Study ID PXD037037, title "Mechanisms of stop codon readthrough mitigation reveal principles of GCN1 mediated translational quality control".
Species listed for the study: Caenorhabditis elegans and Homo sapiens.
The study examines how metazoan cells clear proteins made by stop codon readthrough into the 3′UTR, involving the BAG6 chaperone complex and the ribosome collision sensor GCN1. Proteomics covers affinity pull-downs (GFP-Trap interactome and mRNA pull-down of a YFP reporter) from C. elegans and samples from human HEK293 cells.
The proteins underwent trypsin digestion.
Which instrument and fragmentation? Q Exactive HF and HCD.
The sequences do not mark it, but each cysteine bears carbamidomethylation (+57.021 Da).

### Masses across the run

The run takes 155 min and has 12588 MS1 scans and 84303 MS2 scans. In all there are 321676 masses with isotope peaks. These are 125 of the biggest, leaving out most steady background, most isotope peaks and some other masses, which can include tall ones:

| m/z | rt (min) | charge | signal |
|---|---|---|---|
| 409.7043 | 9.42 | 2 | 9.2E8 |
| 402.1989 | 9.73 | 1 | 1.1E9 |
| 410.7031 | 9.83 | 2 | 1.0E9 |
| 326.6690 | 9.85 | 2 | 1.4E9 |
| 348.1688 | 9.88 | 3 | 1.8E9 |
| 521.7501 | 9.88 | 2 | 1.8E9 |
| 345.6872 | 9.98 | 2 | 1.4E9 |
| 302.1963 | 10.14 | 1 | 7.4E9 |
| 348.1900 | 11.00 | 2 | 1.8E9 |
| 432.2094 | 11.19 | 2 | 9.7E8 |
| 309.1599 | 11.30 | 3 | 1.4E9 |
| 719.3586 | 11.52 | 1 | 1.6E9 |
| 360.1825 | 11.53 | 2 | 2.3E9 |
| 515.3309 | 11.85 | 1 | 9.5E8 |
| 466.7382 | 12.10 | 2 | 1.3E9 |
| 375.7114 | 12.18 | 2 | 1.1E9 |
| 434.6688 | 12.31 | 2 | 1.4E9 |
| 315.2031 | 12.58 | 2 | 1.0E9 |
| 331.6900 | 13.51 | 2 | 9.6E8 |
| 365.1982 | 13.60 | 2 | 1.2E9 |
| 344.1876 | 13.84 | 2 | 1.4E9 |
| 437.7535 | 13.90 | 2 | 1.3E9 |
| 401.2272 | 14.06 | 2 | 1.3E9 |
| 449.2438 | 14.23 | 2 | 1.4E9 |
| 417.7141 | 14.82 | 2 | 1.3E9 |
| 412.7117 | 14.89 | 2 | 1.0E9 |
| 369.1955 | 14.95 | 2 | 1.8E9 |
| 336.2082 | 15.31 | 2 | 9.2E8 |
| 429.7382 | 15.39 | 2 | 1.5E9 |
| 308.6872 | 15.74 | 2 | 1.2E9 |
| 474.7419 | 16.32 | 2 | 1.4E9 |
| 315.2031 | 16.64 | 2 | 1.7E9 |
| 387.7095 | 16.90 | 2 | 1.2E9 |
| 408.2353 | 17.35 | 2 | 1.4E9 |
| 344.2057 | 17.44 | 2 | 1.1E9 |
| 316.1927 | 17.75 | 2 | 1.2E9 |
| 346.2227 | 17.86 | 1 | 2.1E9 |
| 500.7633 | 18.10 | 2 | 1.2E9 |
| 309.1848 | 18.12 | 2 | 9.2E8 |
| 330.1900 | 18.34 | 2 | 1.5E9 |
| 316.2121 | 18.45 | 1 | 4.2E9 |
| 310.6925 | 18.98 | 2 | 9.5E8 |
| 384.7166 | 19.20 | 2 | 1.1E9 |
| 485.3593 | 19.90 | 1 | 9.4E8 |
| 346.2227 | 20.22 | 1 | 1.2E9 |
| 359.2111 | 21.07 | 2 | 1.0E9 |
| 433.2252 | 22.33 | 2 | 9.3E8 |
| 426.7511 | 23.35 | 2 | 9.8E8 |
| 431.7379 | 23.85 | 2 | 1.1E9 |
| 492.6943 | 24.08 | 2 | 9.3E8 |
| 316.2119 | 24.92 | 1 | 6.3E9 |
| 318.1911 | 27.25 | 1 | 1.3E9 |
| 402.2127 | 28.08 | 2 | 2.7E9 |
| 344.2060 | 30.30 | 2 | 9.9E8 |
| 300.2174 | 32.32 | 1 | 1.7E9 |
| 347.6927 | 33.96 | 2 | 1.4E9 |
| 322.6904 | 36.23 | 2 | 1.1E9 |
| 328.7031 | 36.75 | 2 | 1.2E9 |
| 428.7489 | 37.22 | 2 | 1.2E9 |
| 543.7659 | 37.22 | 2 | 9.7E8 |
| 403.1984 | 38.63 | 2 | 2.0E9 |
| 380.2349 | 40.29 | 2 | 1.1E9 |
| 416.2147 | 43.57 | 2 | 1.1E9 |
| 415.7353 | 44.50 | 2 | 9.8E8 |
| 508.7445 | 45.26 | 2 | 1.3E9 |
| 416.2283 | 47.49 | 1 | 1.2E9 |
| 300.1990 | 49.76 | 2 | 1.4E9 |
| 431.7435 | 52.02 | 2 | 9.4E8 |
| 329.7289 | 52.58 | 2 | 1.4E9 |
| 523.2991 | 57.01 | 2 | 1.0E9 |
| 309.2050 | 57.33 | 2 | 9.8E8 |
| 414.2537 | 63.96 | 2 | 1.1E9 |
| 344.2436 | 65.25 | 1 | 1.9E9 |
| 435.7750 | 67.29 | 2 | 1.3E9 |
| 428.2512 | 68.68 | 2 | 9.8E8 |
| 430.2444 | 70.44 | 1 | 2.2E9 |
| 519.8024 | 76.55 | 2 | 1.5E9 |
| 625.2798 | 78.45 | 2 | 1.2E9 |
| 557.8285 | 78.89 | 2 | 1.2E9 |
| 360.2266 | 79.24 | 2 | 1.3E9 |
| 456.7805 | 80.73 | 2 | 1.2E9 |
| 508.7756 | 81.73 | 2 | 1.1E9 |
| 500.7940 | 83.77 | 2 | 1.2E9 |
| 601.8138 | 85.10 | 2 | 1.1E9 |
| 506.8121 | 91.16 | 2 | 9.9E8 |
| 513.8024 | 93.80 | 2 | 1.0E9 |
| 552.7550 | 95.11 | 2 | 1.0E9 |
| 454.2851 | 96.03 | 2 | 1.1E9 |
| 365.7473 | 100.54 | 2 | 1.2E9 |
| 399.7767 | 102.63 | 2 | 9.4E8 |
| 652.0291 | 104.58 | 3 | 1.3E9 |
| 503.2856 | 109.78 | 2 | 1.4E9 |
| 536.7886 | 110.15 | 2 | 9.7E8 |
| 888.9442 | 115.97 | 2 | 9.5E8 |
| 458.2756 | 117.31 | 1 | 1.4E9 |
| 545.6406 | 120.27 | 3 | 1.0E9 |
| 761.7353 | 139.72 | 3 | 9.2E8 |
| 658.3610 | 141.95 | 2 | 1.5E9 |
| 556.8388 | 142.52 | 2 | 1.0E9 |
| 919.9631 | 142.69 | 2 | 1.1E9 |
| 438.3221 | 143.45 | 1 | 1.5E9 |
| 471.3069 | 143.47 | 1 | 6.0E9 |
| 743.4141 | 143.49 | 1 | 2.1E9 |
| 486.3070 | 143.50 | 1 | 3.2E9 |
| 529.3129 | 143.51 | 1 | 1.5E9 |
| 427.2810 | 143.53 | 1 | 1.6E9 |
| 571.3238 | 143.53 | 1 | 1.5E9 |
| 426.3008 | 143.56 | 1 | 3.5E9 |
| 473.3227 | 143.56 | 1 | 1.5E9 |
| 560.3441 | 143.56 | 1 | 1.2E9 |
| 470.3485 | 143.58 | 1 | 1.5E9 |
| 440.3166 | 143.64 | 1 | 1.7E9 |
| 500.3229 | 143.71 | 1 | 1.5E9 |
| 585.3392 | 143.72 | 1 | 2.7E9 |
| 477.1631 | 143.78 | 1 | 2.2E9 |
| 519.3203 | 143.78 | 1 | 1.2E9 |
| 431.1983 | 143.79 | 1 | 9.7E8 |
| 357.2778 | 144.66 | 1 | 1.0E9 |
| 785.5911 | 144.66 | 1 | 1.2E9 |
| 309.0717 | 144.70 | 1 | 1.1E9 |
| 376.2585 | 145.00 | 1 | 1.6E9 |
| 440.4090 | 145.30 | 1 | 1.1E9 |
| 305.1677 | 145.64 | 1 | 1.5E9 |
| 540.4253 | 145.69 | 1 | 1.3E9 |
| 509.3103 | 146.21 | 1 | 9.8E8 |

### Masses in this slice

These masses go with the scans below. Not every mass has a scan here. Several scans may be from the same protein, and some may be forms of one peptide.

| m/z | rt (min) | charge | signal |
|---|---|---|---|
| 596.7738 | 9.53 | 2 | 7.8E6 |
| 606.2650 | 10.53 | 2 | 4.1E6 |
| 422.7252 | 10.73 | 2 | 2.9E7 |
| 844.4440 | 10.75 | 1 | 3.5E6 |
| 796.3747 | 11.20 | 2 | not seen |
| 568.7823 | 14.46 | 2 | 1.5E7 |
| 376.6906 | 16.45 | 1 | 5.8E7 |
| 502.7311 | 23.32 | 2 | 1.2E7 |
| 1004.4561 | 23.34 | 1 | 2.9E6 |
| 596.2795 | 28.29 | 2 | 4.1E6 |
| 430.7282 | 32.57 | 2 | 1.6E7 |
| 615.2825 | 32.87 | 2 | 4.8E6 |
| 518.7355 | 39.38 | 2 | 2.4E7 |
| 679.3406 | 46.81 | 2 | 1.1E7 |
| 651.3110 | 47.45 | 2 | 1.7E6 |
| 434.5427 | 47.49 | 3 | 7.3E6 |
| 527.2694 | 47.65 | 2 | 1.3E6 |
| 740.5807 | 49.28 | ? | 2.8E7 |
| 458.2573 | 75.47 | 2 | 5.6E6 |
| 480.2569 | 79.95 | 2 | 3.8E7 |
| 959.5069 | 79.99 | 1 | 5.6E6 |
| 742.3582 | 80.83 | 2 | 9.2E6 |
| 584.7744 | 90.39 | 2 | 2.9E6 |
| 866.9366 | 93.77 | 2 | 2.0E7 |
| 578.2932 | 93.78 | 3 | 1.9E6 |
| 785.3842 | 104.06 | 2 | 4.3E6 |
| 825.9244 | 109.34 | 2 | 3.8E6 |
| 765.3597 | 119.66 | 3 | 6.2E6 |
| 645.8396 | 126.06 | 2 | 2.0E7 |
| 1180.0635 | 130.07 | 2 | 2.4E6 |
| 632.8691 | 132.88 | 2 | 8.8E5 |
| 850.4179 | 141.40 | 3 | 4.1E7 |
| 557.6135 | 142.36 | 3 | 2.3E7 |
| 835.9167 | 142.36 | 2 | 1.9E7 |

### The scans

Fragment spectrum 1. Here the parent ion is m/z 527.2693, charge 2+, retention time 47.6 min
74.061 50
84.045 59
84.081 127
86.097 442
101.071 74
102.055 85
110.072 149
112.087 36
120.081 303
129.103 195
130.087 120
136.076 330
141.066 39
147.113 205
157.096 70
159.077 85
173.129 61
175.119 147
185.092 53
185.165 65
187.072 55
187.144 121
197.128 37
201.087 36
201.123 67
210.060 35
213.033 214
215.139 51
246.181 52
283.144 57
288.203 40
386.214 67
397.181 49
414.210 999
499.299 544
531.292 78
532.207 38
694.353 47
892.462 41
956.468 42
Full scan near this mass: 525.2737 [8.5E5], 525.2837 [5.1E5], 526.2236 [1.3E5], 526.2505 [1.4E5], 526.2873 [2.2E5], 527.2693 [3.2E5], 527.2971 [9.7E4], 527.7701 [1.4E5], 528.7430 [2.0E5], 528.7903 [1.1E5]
Best match: PSM[+15.9949]AEIYVK
Estimated confidence: firm, 99%
From: Acidic leucine-rich nuclear phosphoprotein 32-related protein 1 (F33H2.3, O62220)
What each peak is: 147.113 (y1); 246.181 (y2); 956.468 (y8); 185.092 (b2); 532.207 (b5); 129.103 (y1-18); 130.087 (y1-17); 157.096 (a2); 84.045 (imm. E-18); 84.081 (imm. K-17); 86.097 (imm. L/I); 102.055 (imm. E); 136.076 (imm. Y)

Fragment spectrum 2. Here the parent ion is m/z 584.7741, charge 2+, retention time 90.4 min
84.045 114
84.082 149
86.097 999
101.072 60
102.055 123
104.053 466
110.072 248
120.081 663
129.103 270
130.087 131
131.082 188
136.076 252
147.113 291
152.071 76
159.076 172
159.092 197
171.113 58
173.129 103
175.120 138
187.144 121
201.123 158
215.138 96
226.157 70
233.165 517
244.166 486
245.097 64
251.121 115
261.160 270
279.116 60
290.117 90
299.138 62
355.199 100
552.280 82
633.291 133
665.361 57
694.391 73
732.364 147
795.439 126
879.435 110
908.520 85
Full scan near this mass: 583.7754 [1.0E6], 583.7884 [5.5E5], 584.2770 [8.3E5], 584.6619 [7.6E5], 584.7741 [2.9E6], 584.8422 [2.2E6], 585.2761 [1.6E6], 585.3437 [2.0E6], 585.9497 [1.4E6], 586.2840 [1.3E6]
Best match: SAMFVMEEPK
Estimated confidence: firm, 99%
From: Serpin domain-containing protein (srp-7, A9Z1L1)
What each peak is: 147.113 (y1); 244.166 (y2); 633.291 (y5); 732.364 (y6); 879.435 (y7); 159.076 (b2); 290.117 (b3); 129.103 (y1-18); 130.087 (y1-17); 226.157 (y2-18); 355.199 (y3-18); 131.082 (a2); 84.045 (imm. E-18); 84.082 (imm. K-17); 102.055 (imm. E); 104.053 (imm. M); 120.081 (imm. F)

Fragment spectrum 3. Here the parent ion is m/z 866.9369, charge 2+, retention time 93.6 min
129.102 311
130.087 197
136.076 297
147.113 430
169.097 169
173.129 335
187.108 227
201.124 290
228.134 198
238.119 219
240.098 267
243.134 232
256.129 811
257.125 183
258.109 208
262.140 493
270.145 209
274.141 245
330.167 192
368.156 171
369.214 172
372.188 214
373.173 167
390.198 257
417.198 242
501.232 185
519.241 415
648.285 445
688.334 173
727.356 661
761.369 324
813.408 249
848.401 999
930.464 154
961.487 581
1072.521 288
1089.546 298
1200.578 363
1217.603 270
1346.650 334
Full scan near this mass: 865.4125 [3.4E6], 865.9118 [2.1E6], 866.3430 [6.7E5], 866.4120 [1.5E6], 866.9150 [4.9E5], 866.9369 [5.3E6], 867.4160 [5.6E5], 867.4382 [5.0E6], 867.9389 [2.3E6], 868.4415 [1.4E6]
Best match: VSSLEQQLSLEEQDK
Estimated confidence: firm, 99%
From: Non-muscle myosin heavy chain II (nmy-2, Q22869)
What each peak is: 147.113 (y1); 262.140 (y2); 390.198 (y3); 519.241 (y4); 648.285 (y5); 761.369 (y6); 848.401 (y7); 961.487 (y8); 1089.546 (y9); 1217.603 (y10); 1346.650 (y11); 187.108 (b2); 274.141 (b3); 129.102 (y1-18); 130.087 (y1-17); 372.188 (y3-18); 373.173 (y3-17); 501.232 (y4-18); 1072.521 (y9-17); 1200.578 (y10-17); 169.097 (b2-18); 256.129 (b3-18); 369.214 (b4-18); 173.129 (internal-SL-28); 201.124 (internal-SL); 240.098 (internal-EQ-18); 243.134 (internal-LE); 257.125 (internal-QQ); 258.109 (internal-EQ); 330.167 (internal-SLE); 417.198 (internal-SSLE)

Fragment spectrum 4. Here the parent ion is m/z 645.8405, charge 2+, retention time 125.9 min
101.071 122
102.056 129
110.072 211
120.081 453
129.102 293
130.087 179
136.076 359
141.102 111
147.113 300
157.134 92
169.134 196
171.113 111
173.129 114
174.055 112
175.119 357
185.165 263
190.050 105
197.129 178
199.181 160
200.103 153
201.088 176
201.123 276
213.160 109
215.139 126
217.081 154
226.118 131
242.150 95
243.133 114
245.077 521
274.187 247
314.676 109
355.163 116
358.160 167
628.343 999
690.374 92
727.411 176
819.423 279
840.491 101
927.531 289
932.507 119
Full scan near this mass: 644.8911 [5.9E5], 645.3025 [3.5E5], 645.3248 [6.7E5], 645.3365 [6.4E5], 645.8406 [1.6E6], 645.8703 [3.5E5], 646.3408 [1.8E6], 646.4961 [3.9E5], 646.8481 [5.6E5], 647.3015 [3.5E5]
Best match: DELIEEVSSLR picked at isotope +1
Estimated confidence: good, 90%
From: Non-muscle myosin heavy chain II (nmy-2, Q22869)
What each peak is: 175.119 (y1); 690.374 (y6); 819.423 (y7); 932.507 (y8); 245.077 (b2); 358.160 (b3); 217.081 (a2); 102.056 (imm. E)

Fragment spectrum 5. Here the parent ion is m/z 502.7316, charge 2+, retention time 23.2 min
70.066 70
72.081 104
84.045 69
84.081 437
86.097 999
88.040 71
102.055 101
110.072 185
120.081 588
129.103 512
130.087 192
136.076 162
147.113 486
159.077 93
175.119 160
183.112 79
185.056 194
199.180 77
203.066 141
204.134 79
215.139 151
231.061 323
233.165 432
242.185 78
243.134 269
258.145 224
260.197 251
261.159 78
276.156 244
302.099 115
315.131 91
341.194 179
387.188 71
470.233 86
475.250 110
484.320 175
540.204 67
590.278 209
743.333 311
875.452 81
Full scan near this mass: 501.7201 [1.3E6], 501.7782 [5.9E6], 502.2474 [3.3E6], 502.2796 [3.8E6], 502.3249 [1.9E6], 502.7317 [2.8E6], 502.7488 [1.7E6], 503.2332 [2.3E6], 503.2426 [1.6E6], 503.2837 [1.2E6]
Best match: DDALDAQEK
Estimated confidence: firm, 99%
From: Non-muscle myosin heavy chain II (nmy-2, Q22869)
What each peak is: 147.113 (y1); 276.156 (y2); 475.250 (y4); 590.278 (y5); 231.061 (b2); 302.099 (b3); 129.103 (y1-18); 130.087 (y1-17); 258.145 (y2-18); 387.188 (y3-17); 88.040 (a1); 203.066 (a2); 315.131 (internal-DAQ); 84.045 (imm. E-18); 84.081 (imm. K-17); 86.097 (imm. L/I); 102.055 (imm. E)

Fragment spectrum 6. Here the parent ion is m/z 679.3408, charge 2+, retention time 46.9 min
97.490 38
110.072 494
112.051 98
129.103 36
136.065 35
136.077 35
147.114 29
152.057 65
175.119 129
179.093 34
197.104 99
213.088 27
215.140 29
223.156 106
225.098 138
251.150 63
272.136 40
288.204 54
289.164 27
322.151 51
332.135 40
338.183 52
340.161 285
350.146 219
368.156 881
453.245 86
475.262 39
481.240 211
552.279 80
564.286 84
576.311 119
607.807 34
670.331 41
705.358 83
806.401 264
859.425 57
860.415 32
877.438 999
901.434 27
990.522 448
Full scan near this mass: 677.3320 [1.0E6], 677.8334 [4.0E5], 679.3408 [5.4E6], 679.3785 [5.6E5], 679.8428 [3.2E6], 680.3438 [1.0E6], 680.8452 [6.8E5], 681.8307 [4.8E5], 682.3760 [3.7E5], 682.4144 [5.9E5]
Best match: [+42.0106]-TSHIATETSVNR
Estimated confidence: firm, 99%
From: Protein pat-12 (pat-12, Q95QA6)
What each peak is: 175.119 (y1); 289.164 (y2); 475.262 (y4); 576.311 (y5); 705.358 (y6); 806.401 (y7); 877.438 (y8); 990.522 (y9); 607.807 (y11^2); 368.156 (b3); 481.240 (b4); 552.279 (b5); 272.136 (y2-17); 859.425 (y8-18); 860.415 (y8-17); 213.088 (b2-18); 350.146 (b3-18); 340.161 (a3); 453.245 (a4); 670.331 (parent-18^2); 197.104 (internal-SH-28); 223.156 (internal-HI-28); 225.098 (internal-SH); 251.150 (internal-HI); 338.183 (internal-SHI); 110.072 (imm. H)

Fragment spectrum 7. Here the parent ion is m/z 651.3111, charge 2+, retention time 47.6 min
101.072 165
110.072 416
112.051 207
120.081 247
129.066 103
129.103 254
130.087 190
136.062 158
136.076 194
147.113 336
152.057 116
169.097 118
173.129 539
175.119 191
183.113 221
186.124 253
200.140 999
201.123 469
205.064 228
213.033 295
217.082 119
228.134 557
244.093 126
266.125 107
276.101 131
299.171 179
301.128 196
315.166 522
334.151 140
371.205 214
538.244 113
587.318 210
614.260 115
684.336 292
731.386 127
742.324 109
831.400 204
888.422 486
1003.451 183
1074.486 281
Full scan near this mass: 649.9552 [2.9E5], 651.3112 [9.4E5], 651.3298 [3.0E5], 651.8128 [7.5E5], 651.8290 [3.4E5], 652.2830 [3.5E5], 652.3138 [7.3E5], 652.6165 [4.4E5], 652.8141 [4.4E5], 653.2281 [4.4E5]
Best match: NLAGDFPSEHSK
Estimated confidence: good, 95%
From: Protein pat-12 (pat-12, Q95QA6)
What each peak is: 147.113 (y1); 371.205 (y3); 684.336 (y6); 831.400 (y7); 1003.451 (y9); 1074.486 (y10); 228.134 (b2); 299.171 (b3); 129.103 (y1-18); 130.087 (y1-17); 334.151 (y6-17^2); 200.140 (a2); 101.072 (internal-AG-28); 129.066 (internal-AG); 217.082 (internal-SE); 244.093 (internal-AGD); 110.072 (imm. H); 120.081 (imm. F)

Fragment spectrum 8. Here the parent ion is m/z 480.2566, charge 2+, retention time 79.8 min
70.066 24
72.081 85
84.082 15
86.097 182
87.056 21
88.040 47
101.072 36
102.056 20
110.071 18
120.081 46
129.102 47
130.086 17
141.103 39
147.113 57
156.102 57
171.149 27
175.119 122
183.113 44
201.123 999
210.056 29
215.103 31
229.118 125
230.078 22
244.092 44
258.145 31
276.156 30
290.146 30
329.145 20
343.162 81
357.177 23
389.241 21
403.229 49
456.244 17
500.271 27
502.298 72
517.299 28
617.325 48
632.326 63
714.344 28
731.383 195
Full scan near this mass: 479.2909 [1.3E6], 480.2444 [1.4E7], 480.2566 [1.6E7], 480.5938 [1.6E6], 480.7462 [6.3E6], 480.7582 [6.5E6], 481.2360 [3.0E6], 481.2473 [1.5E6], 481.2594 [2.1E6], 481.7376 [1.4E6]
Best match: DIVDQLEK
Estimated confidence: firm, 98%
From: Non-muscle myosin heavy chain II (nmy-2, Q22869)
What each peak is: 147.113 (y1); 276.156 (y2); 389.241 (y3); 517.299 (y4); 632.326 (y5); 229.118 (b2); 129.102 (y1-18); 130.086 (y1-17); 258.145 (y2-18); 500.271 (y4-17); 88.040 (a1); 201.123 (a2); 215.103 (internal-VD); 244.092 (internal-DQ); 343.162 (internal-VDQ); 357.177 (internal-DQL); 456.244 (internal-IVDQ); 72.081 (imm. V); 84.082 (imm. K-17); 86.097 (imm. L/I); 101.072 (imm. Q); 102.056 (imm. E)

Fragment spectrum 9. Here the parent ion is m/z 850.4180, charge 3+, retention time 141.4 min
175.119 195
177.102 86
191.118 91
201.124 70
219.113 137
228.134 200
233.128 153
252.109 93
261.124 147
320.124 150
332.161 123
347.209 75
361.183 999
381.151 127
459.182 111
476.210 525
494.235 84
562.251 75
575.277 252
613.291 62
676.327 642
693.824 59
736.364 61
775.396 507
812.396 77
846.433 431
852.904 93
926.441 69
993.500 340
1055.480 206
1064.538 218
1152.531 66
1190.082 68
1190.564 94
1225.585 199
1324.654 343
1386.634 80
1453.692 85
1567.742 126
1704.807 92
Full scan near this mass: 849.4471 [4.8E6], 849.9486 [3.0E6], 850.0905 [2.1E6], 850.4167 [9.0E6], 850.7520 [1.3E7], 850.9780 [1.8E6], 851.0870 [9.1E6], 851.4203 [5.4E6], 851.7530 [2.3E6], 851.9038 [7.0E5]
Best match: no peptide assigned

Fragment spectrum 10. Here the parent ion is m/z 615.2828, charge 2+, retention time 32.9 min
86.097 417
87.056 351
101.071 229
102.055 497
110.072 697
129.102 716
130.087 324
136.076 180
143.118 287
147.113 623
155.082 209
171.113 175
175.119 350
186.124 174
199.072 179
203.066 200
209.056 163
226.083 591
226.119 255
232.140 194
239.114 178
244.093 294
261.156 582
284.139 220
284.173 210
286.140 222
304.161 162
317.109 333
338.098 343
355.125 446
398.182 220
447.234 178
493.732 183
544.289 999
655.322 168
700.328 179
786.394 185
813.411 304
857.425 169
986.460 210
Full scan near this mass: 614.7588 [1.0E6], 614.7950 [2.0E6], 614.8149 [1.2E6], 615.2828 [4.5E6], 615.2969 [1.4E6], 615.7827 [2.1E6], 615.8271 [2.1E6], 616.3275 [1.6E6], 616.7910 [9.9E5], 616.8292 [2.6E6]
Best match: ENEANQPWNK
Estimated confidence: firm, 99%
From: Protein pat-12 (pat-12, Q95QA6)
What each peak is: 147.113 (y1); 261.156 (y2); 447.234 (y3); 544.289 (y4); 786.394 (y6); 857.425 (y7); 986.460 (y8); 493.732 (y8^2); 244.093 (b2); 129.102 (y1-18); 130.087 (y1-17); 655.322 (y5-17); 226.083 (b2-18); 355.125 (b3-18); 102.055 (a1); 226.119 (internal-QP); 284.139 (internal-PW); 398.182 (internal-PWN); 87.056 (imm. N); 101.071 (imm. Q)

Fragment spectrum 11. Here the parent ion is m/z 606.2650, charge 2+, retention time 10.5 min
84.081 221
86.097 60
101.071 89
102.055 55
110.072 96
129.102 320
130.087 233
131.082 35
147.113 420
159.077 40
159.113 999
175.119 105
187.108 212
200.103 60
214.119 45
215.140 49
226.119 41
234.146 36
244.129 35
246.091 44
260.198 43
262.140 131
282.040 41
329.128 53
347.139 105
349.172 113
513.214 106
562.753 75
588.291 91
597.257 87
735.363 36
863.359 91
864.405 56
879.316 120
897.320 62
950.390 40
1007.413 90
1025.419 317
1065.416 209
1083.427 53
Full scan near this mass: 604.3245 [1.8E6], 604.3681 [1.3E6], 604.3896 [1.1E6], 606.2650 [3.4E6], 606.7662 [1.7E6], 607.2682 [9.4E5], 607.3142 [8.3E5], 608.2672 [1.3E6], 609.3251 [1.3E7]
Best match: no confident match

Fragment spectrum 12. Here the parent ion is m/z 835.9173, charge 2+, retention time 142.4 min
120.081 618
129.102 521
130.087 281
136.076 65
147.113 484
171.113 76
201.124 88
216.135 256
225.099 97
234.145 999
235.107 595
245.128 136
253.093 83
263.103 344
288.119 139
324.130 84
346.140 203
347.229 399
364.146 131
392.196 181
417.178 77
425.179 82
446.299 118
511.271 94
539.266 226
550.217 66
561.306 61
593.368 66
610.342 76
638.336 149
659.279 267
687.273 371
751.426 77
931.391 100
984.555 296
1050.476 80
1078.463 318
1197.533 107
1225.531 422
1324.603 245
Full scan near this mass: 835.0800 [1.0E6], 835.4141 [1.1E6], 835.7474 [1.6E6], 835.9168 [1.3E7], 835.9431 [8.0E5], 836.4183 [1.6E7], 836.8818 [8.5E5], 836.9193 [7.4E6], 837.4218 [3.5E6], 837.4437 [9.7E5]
Best match: DFTADHPFFFVLSK
Estimated confidence: firm, 99%
From: Serpin domain-containing protein (srp-7, A9Z1L1)
What each peak is: 147.113 (y1); 234.145 (y2); 347.229 (y3); 446.299 (y4); 593.368 (y5); 984.555 (y8); 561.306 (y9^2); 263.103 (b2); 550.217 (b5); 687.273 (b6); 931.391 (b8); 1078.463 (b9); 1225.531 (b10); 1324.603 (b11); 129.102 (y1-18); 130.087 (y1-17); 216.135 (y2-18); 346.140 (b3-18); 417.178 (b4-18); 235.107 (a2); 659.279 (a6); 1197.533 (a10); 201.124 (internal-LS); 225.099 (internal-DH-28); 245.128 (internal-PF); 253.093 (internal-DH); 288.119 (internal-TAD); 324.130 (internal-ADH); 392.196 (internal-PFF); 425.179 (internal-TADH); 539.266 (internal-PFFF); 638.336 (internal-PFFFV); 120.081 (imm. F)

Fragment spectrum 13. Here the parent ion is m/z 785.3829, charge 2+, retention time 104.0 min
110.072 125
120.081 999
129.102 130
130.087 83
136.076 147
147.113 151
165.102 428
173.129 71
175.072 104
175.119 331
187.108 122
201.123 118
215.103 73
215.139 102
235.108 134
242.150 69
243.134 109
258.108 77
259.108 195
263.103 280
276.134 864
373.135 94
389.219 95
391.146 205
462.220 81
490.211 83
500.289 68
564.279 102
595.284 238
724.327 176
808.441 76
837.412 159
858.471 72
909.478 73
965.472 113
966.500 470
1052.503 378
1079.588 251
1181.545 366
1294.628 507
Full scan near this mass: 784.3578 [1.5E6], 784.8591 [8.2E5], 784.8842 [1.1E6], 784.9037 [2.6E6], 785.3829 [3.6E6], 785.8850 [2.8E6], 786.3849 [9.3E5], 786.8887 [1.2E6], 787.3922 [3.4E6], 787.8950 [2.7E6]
Best match: IQFGNSFSNSEALR
Estimated confidence: speculative, 20%
Lower-ranked matches: FDVSN[+0.9840]SELLAM[+15.9949]AQK (speculative, 10%); FDVSNSELLAM[+15.9949]AQK picked at isotope +1 (speculative, 5%)
What each peak is for the first candidate: 175.119 (y1); 1181.545 (y11); 242.150 (b2); 389.219 (b3); 120.081 (imm. F)

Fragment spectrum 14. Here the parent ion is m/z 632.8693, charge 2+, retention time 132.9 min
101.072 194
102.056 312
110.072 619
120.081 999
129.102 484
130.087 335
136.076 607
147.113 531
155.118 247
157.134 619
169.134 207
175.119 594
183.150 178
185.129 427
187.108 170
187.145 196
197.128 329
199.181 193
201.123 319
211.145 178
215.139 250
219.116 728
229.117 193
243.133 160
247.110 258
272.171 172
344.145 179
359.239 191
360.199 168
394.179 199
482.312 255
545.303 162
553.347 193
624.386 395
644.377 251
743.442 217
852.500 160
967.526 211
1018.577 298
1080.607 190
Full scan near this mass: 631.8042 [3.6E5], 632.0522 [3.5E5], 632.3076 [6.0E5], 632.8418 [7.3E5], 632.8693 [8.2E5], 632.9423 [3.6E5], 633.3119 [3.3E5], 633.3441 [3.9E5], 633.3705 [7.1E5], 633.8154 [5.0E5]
Best match: AILDDIAAPIPR
Estimated confidence: firm, 99%
From: Amine oxidase domain-containing protein (hpo-15, O76383)
What each peak is: 175.119 (y1); 272.171 (y2); 482.312 (y4); 553.347 (y5); 624.386 (y6); 852.500 (y8); 967.526 (y9); 1080.607 (y10); 185.129 (b2); 157.134 (a2); 344.145 (internal-LDD)

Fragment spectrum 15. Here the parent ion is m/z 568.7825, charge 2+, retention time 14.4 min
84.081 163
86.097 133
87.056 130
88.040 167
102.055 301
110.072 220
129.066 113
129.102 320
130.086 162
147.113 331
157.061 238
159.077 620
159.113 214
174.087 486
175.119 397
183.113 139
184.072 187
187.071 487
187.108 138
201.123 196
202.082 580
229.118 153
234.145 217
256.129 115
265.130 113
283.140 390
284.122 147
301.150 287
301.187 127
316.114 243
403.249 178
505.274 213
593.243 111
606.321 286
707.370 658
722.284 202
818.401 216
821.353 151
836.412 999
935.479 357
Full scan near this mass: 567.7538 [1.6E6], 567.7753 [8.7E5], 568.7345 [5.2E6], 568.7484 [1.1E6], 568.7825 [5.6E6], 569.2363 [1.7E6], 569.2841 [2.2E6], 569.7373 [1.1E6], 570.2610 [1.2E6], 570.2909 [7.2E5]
Best match: NSVETTTTQR
Estimated confidence: firm, 99%
From: Protein pat-12 (pat-12, Q95QA6)
What each peak is: 175.119 (y1); 505.274 (y4); 606.321 (y5); 707.370 (y6); 836.412 (y7); 935.479 (y8); 202.082 (b2); 301.150 (b3); 818.401 (y7-18); 184.072 (b2-18); 283.140 (b3-18); 284.122 (b3-17); 87.056 (a1); 174.087 (a2); 159.113 (internal-SV-28); 187.108 (internal-SV); 201.123 (internal-VE-28); 229.118 (internal-VE); 102.055 (imm. E)

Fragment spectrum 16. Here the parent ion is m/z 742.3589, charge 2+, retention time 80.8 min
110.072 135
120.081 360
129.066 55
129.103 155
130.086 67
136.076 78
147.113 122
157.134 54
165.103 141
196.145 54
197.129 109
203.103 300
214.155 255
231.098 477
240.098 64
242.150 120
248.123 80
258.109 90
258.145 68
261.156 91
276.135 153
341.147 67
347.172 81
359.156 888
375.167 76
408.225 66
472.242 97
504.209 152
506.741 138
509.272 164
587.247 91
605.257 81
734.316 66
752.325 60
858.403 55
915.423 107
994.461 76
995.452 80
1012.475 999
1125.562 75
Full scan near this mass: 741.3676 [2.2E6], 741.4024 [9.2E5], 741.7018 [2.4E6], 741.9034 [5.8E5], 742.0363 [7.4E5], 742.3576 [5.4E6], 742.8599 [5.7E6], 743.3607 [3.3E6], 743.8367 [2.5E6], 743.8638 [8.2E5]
Best match: TEQLPGGYETFNK
Estimated confidence: firm, 99%
From: Protein pat-12 (pat-12, Q95QA6)
What each peak is: 147.113 (y1); 261.156 (y2); 408.225 (y3); 509.272 (y4); 858.403 (y7); 915.423 (y8); 1012.475 (y9); 506.741 (y9^2); 1125.562 (y10); 231.098 (b2); 359.156 (b3); 472.242 (b4); 129.103 (y1-18); 130.086 (y1-17); 994.461 (y9-18); 995.452 (y9-17); 341.147 (b3-18); 203.103 (a2); 214.155 (internal-QL-28); 240.098 (internal-EQ-18); 242.150 (internal-QL); 258.109 (internal-EQ); 375.167 (internal-PGGY); 504.209 (internal-PGGYE); 605.257 (internal-PGGYET); 120.081 (imm. F); 136.076 (imm. Y)

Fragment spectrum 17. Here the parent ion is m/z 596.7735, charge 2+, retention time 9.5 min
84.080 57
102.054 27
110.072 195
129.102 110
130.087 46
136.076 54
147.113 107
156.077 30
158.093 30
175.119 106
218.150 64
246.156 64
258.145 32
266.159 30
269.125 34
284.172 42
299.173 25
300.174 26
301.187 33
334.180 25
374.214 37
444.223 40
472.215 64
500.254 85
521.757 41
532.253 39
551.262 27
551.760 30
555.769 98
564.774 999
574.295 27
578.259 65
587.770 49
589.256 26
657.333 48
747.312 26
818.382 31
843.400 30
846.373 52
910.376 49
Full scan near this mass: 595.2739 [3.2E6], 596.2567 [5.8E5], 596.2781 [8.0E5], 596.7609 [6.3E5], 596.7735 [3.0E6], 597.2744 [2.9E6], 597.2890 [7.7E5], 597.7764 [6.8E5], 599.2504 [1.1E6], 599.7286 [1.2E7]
Best match: ERADM[+15.9949]AEQAR
Estimated confidence: firm, 99%
From: Non-muscle myosin heavy chain II (nmy-2, Q22869)
What each peak is: 175.119 (y1); 246.156 (y2); 374.214 (y3); 574.295 (y5); 532.253 (y9^2); 472.215 (b4); 158.093 (y1-17); 657.333 (y6-64); 843.400 (y8-64); 500.254 (y9-64^2); 269.125 (b2-17); 102.054 (a1); 444.223 (a4); 564.774 (parent-64^2); 587.770 (parent-18^2)

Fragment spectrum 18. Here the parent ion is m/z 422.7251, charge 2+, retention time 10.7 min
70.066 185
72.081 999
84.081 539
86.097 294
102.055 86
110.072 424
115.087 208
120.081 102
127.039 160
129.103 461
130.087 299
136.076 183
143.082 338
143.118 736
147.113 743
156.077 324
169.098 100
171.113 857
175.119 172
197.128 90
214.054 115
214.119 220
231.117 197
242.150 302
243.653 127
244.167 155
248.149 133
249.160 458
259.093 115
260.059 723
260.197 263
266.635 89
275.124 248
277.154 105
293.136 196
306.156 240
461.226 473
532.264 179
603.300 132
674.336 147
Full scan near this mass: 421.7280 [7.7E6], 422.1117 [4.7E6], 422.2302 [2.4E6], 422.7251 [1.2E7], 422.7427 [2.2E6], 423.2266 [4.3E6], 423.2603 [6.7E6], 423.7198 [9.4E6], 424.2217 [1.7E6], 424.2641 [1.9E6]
Best match: VAAAAPAHH
Estimated confidence: firm, 99%
From: ATP synthase subunit e, mitochondrial (CELE_F44E5.1, Q9XU97)
What each peak is: 156.077 (y1); 293.136 (y2); 461.226 (y4); 231.117 (y4^2); 532.264 (y5); 266.635 (y5^2); 603.300 (y6); 674.336 (y7); 171.113 (b2); 242.150 (b3); 275.124 (y2-18); 143.118 (a2); 115.087 (internal-AA-28); 143.082 (internal-AA); 169.098 (internal-AP); 214.119 (internal-AAA); 306.156 (internal-PAH); 70.066 (imm. P); 72.081 (imm. V); 110.072 (imm. H)

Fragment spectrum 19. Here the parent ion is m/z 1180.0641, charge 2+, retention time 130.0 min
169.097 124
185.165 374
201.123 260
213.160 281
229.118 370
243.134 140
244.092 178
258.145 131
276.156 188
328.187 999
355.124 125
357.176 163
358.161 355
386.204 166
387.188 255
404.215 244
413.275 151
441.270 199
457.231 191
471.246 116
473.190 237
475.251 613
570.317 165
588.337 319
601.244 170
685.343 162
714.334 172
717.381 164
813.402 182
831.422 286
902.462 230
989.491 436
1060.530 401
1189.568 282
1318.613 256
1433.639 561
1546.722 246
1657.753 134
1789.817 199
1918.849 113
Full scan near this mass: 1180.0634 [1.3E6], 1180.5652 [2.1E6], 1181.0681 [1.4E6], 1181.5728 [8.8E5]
Best match: VIDLEDQLDEEASANELAQEK
Estimated confidence: firm, 99%
From: Non-muscle myosin heavy chain II (nmy-2, Q22869)
What each peak is: 276.156 (y2); 404.215 (y3); 475.251 (y4); 588.337 (y5); 717.381 (y6); 831.422 (y7); 902.462 (y8); 989.491 (y9); 1060.530 (y10); 1189.568 (y11); 1318.613 (y12); 1433.639 (y13); 1546.722 (y14); 1789.817 (y16); 1918.849 (y17); 213.160 (b2); 328.187 (b3); 441.270 (b4); 570.317 (b5); 685.343 (b6); 813.402 (b7); 258.145 (y2-18); 386.204 (y3-18); 387.188 (y3-17); 1657.753 (y15-17); 185.165 (a2); 413.275 (a4); 201.123 (internal-ID-28); 229.118 (internal-ID); 243.134 (internal-LE); 244.092 (internal-DQ); 357.176 (internal-DQL); 358.161 (internal-DLE); 471.246 (internal-IDLE); 473.190 (internal-DLED)

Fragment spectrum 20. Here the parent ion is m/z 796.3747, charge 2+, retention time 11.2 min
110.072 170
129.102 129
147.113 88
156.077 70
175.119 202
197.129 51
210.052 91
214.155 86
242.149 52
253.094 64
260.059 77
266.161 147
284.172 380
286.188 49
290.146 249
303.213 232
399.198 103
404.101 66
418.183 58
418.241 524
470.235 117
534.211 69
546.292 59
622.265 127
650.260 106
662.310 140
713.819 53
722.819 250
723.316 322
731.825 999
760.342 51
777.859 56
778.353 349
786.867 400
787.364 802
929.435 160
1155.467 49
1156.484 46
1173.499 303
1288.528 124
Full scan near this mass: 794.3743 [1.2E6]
Best match: QLASREEDEDDRK picked at isotope +1
Estimated confidence: good, 90%
From: Non-muscle myosin heavy chain II (nmy-2, Q22869)
What each peak is: 147.113 (y1); 303.213 (y2); 418.241 (y3); 662.310 (y5); 242.149 (b2); 929.435 (b8); 1173.499 (b10); 1288.528 (b11); 722.819 (b12^2); 129.102 (y1-18); 286.188 (y2-17); 1156.484 (b10-17); 713.819 (b12-18^2); 214.155 (a2); 786.867 (parent-18^2); 787.364 (parent-17^2); 723.316 (b12^2 iso1)

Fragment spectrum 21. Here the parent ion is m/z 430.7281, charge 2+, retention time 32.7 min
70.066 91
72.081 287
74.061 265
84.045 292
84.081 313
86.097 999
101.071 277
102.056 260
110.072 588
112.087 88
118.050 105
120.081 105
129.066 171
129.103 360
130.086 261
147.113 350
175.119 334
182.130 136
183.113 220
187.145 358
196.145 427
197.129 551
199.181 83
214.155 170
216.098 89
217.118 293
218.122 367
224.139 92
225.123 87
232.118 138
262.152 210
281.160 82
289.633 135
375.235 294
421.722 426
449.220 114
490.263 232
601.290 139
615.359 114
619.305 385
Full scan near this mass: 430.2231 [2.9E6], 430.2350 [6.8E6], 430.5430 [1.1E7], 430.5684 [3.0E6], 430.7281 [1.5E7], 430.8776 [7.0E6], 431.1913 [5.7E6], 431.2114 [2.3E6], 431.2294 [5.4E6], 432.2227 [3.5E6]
Best match: QIEDLSR
Estimated confidence: firm, 99%
From: Non-muscle myosin heavy chain II (nmy-2, Q22869)
What each peak is: 175.119 (y1); 262.152 (y2); 375.235 (y3); 490.263 (y4); 619.305 (y5); 601.290 (y5-18); 224.139 (b2-18); 225.123 (b2-17); 101.071 (a1); 214.155 (a2); 421.722 (parent-18^2); 84.045 (imm. E-18); 86.097 (imm. L/I); 102.056 (imm. E); 112.087 (imm. R-17)

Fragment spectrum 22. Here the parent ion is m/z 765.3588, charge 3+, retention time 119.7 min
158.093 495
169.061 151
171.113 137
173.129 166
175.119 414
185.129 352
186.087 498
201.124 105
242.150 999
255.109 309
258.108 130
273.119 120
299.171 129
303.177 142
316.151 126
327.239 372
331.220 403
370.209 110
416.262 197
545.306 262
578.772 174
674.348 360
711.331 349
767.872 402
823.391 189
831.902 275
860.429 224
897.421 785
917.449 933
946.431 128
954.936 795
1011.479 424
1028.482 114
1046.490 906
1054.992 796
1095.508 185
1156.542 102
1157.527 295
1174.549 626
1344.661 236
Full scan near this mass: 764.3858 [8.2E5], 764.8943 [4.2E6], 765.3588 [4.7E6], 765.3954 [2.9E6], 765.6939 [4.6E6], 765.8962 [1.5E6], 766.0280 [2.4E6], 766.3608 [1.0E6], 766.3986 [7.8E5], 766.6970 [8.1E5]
Best match: NASLDMQLSELTEASEEDRR
Estimated confidence: good, 90%
From: Non-muscle myosin heavy chain II (nmy-2, Q22869)
What each peak is: 175.119 (y1); 331.220 (y2); 711.331 (y12^2); 767.872 (y13^2); 831.902 (y14^2); 897.421 (y15^2); 954.936 (y16^2); 1011.479 (y17^2); 1054.992 (y18^2); 186.087 (b2); 273.119 (b3); 823.391 (y14-17^2); 169.061 (b2-17); 255.109 (b3-18); 158.093 (a2); 173.129 (internal-SL-28); 201.124 (internal-SL); 316.151 (internal-SLD)
Likely co-fragmented peptide: LAGLQEGWEELQR [z=2] - 185.129 (b2); 242.150 (b3); 303.177 (y2); 416.262 (y3); 545.306 (y4); 674.348 (y5); 860.429 (y6); 917.449 (y7); 1046.490 (y8); 1174.549 (y9); 1344.661 (y11)

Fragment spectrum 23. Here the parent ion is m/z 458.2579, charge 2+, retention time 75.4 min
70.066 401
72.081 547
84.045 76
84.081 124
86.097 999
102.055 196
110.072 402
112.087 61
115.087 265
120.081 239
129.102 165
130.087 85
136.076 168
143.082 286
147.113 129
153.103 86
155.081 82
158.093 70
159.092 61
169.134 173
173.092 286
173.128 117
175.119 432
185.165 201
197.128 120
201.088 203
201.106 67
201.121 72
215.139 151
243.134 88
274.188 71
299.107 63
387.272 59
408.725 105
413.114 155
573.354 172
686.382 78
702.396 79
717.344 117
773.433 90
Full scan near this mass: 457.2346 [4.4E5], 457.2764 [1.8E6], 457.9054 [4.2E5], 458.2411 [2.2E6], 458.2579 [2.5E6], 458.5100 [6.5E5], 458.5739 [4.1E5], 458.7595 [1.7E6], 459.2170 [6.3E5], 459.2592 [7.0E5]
Best match: AAAEWIVR
Estimated confidence: firm, 99%
From: ATP synthase subunit s, mitochondrial (C05C8.1, O16314)
What each peak is: 175.119 (y1); 274.188 (y2); 387.272 (y3); 573.354 (y4); 702.396 (y5); 773.433 (y6); 143.082 (b2); 158.093 (y1-17); 115.087 (a2); 173.092 (internal-AE-28); 201.088 (internal-AE); 72.081 (imm. V); 84.045 (imm. E-18); 86.097 (imm. L/I); 102.055 (imm. E); 112.087 (imm. R-17); 159.092 (imm. W)

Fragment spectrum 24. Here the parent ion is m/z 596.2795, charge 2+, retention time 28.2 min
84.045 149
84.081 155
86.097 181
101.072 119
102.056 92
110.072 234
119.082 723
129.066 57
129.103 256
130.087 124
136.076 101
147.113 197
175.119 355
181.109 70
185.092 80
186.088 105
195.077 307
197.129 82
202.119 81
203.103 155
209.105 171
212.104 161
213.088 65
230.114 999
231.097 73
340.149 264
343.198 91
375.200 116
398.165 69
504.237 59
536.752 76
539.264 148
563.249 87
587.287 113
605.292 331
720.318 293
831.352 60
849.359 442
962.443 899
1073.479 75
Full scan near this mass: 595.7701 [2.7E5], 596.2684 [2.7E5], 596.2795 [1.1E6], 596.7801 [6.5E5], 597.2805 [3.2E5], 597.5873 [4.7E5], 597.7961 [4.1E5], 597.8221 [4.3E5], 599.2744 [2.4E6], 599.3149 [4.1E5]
Best match: TQLEDTEAER
Estimated confidence: firm, 99%
From: Non-muscle myosin heavy chain II (nmy-2, Q22869)
What each peak is: 175.119 (y1); 375.200 (y3); 504.237 (y4); 605.292 (y5); 720.318 (y6); 849.359 (y7); 962.443 (y8); 230.114 (b2); 343.198 (b3); 831.352 (y7-18); 1073.479 (y9-17); 536.752 (y9-18^2); 212.104 (b2-18); 213.088 (b2-17); 202.119 (a2); 203.103 (internal-TE-28); 231.097 (internal-TE); 84.045 (imm. E-18); 86.097 (imm. L/I); 101.072 (imm. Q); 102.056 (imm. E)

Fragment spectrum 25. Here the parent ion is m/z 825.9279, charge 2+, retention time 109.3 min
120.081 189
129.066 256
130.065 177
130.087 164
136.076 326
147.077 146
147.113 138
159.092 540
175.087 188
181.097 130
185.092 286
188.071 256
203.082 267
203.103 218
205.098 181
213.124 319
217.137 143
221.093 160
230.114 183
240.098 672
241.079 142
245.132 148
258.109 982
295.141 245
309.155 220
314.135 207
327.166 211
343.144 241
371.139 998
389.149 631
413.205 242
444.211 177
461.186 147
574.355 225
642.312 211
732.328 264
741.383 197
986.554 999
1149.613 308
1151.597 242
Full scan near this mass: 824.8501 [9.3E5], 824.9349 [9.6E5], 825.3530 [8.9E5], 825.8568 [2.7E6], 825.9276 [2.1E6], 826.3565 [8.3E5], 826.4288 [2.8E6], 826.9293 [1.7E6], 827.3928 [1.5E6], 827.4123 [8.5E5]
Best match: EQMLYPTVDTQVVK
Estimated confidence: good, 90%
From: Protein pat-12 (pat-12, Q95QA6)
What each peak is: 147.113 (y1); 574.355 (y5); 986.554 (y9); 1149.613 (y10); 258.109 (b2); 389.149 (b3); 130.087 (y1-17); 240.098 (b2-18); 241.079 (b2-17); 371.139 (b3-18); 230.114 (a2); 217.137 (internal-ML-28); 245.132 (internal-ML); 413.205 (internal-PTVD); 444.211 (internal-VDTQ); 642.312 (internal-PTVDTQ); 136.076 (imm. Y)

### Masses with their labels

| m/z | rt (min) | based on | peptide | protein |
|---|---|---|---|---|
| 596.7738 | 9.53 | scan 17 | ERADM[+15.9949]AEQAR | nmy-2 |
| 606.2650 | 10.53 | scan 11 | unknown | - |
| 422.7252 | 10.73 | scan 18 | VAAAAPAHH | ATP synthase subunit e, mitochondrial (Q9XU97) |
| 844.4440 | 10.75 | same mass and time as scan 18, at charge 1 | VAAAAPAHH | ATP synthase subunit e, mitochondrial (Q9XU97) |
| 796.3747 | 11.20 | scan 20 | QLASREEDEDDRK picked at isotope +1 | nmy-2 |
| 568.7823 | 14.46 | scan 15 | NSVETTTTQR | pat-12 |
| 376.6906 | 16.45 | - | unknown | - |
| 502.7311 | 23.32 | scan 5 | DDALDAQEK | nmy-2 |
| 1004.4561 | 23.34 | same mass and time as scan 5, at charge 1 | DDALDAQEK | nmy-2 |
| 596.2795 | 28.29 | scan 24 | TQLEDTEAER | nmy-2 |
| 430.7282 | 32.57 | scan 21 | QIEDLSR | nmy-2 |
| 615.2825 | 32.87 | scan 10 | ENEANQPWNK | pat-12 |
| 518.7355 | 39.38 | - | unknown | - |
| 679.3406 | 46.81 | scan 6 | [+42.0106]-TSHIATETSVNR | pat-12 |
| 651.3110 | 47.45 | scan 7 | NLAGDFPSEHSK | pat-12 |
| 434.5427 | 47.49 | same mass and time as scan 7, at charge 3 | NLAGDFPSEHSK | pat-12 |
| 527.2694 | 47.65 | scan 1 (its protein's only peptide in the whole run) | PSM[+15.9949]AEIYVK | F33H2.3 (rests on one peptide) |
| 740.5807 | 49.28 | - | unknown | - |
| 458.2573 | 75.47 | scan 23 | AAAEWIVR | C05C8.1 |
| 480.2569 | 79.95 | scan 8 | DIVDQLEK | nmy-2 |
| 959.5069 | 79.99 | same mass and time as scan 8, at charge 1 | DIVDQLEK | nmy-2 |
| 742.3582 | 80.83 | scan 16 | TEQLPGGYETFNK | pat-12 |
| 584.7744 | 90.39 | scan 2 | SAMFVMEEPK | srp-7 |
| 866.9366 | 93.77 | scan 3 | VSSLEQQLSLEEQDK | nmy-2 |
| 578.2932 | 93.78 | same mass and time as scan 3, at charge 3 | VSSLEQQLSLEEQDK | nmy-2 |
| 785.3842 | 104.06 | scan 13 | IQFGNSFSNSEALR (only a guess) | - |
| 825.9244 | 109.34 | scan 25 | EQMLYPTVDTQVVK | pat-12 |
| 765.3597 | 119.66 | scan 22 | NASLDMQLSELTEASEEDRR | nmy-2 |
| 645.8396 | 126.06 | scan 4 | DELIEEVSSLR picked at isotope +1 | nmy-2 |
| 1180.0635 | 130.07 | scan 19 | VIDLEDQLDEEASANELAQEK | nmy-2 |
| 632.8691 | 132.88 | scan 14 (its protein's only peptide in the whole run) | AILDDIAAPIPR | hpo-15 (rests on one peptide) |
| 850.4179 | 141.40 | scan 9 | unknown | - |
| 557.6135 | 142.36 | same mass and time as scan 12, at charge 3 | DFTADHPFFFVLSK | srp-7 |
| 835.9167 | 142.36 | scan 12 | DFTADHPFFFVLSK | srp-7 |

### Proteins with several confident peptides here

- Scans 2 and 12: 2 peptides of Serpin domain-containing protein (srp-7, A9Z1L1). These scans cover residues 339-362 of its 373 residues.
- Scans 3, 4, 5, 8, 17, 19, 20, 21, 22 and 24: 10 peptides of Non-muscle myosin heavy chain II (nmy-2, Q22869). These scans cover residues 1320-1339, 1363-1371, 1414-1423, 1505-1512, 1587-1599, 1647-1653, 1719-1729, 1745-1765, 1830-1844 and 1891-1900 of its 2003 residues.
- Scans 6, 7, 10, 15, 16 and 25: 6 peptides of Protein pat-12 (pat-12, Q95QA6). These scans cover residues 2-13, 115-126, 176-185, 274-283, 340-353 and 610-622 of its 663 residues.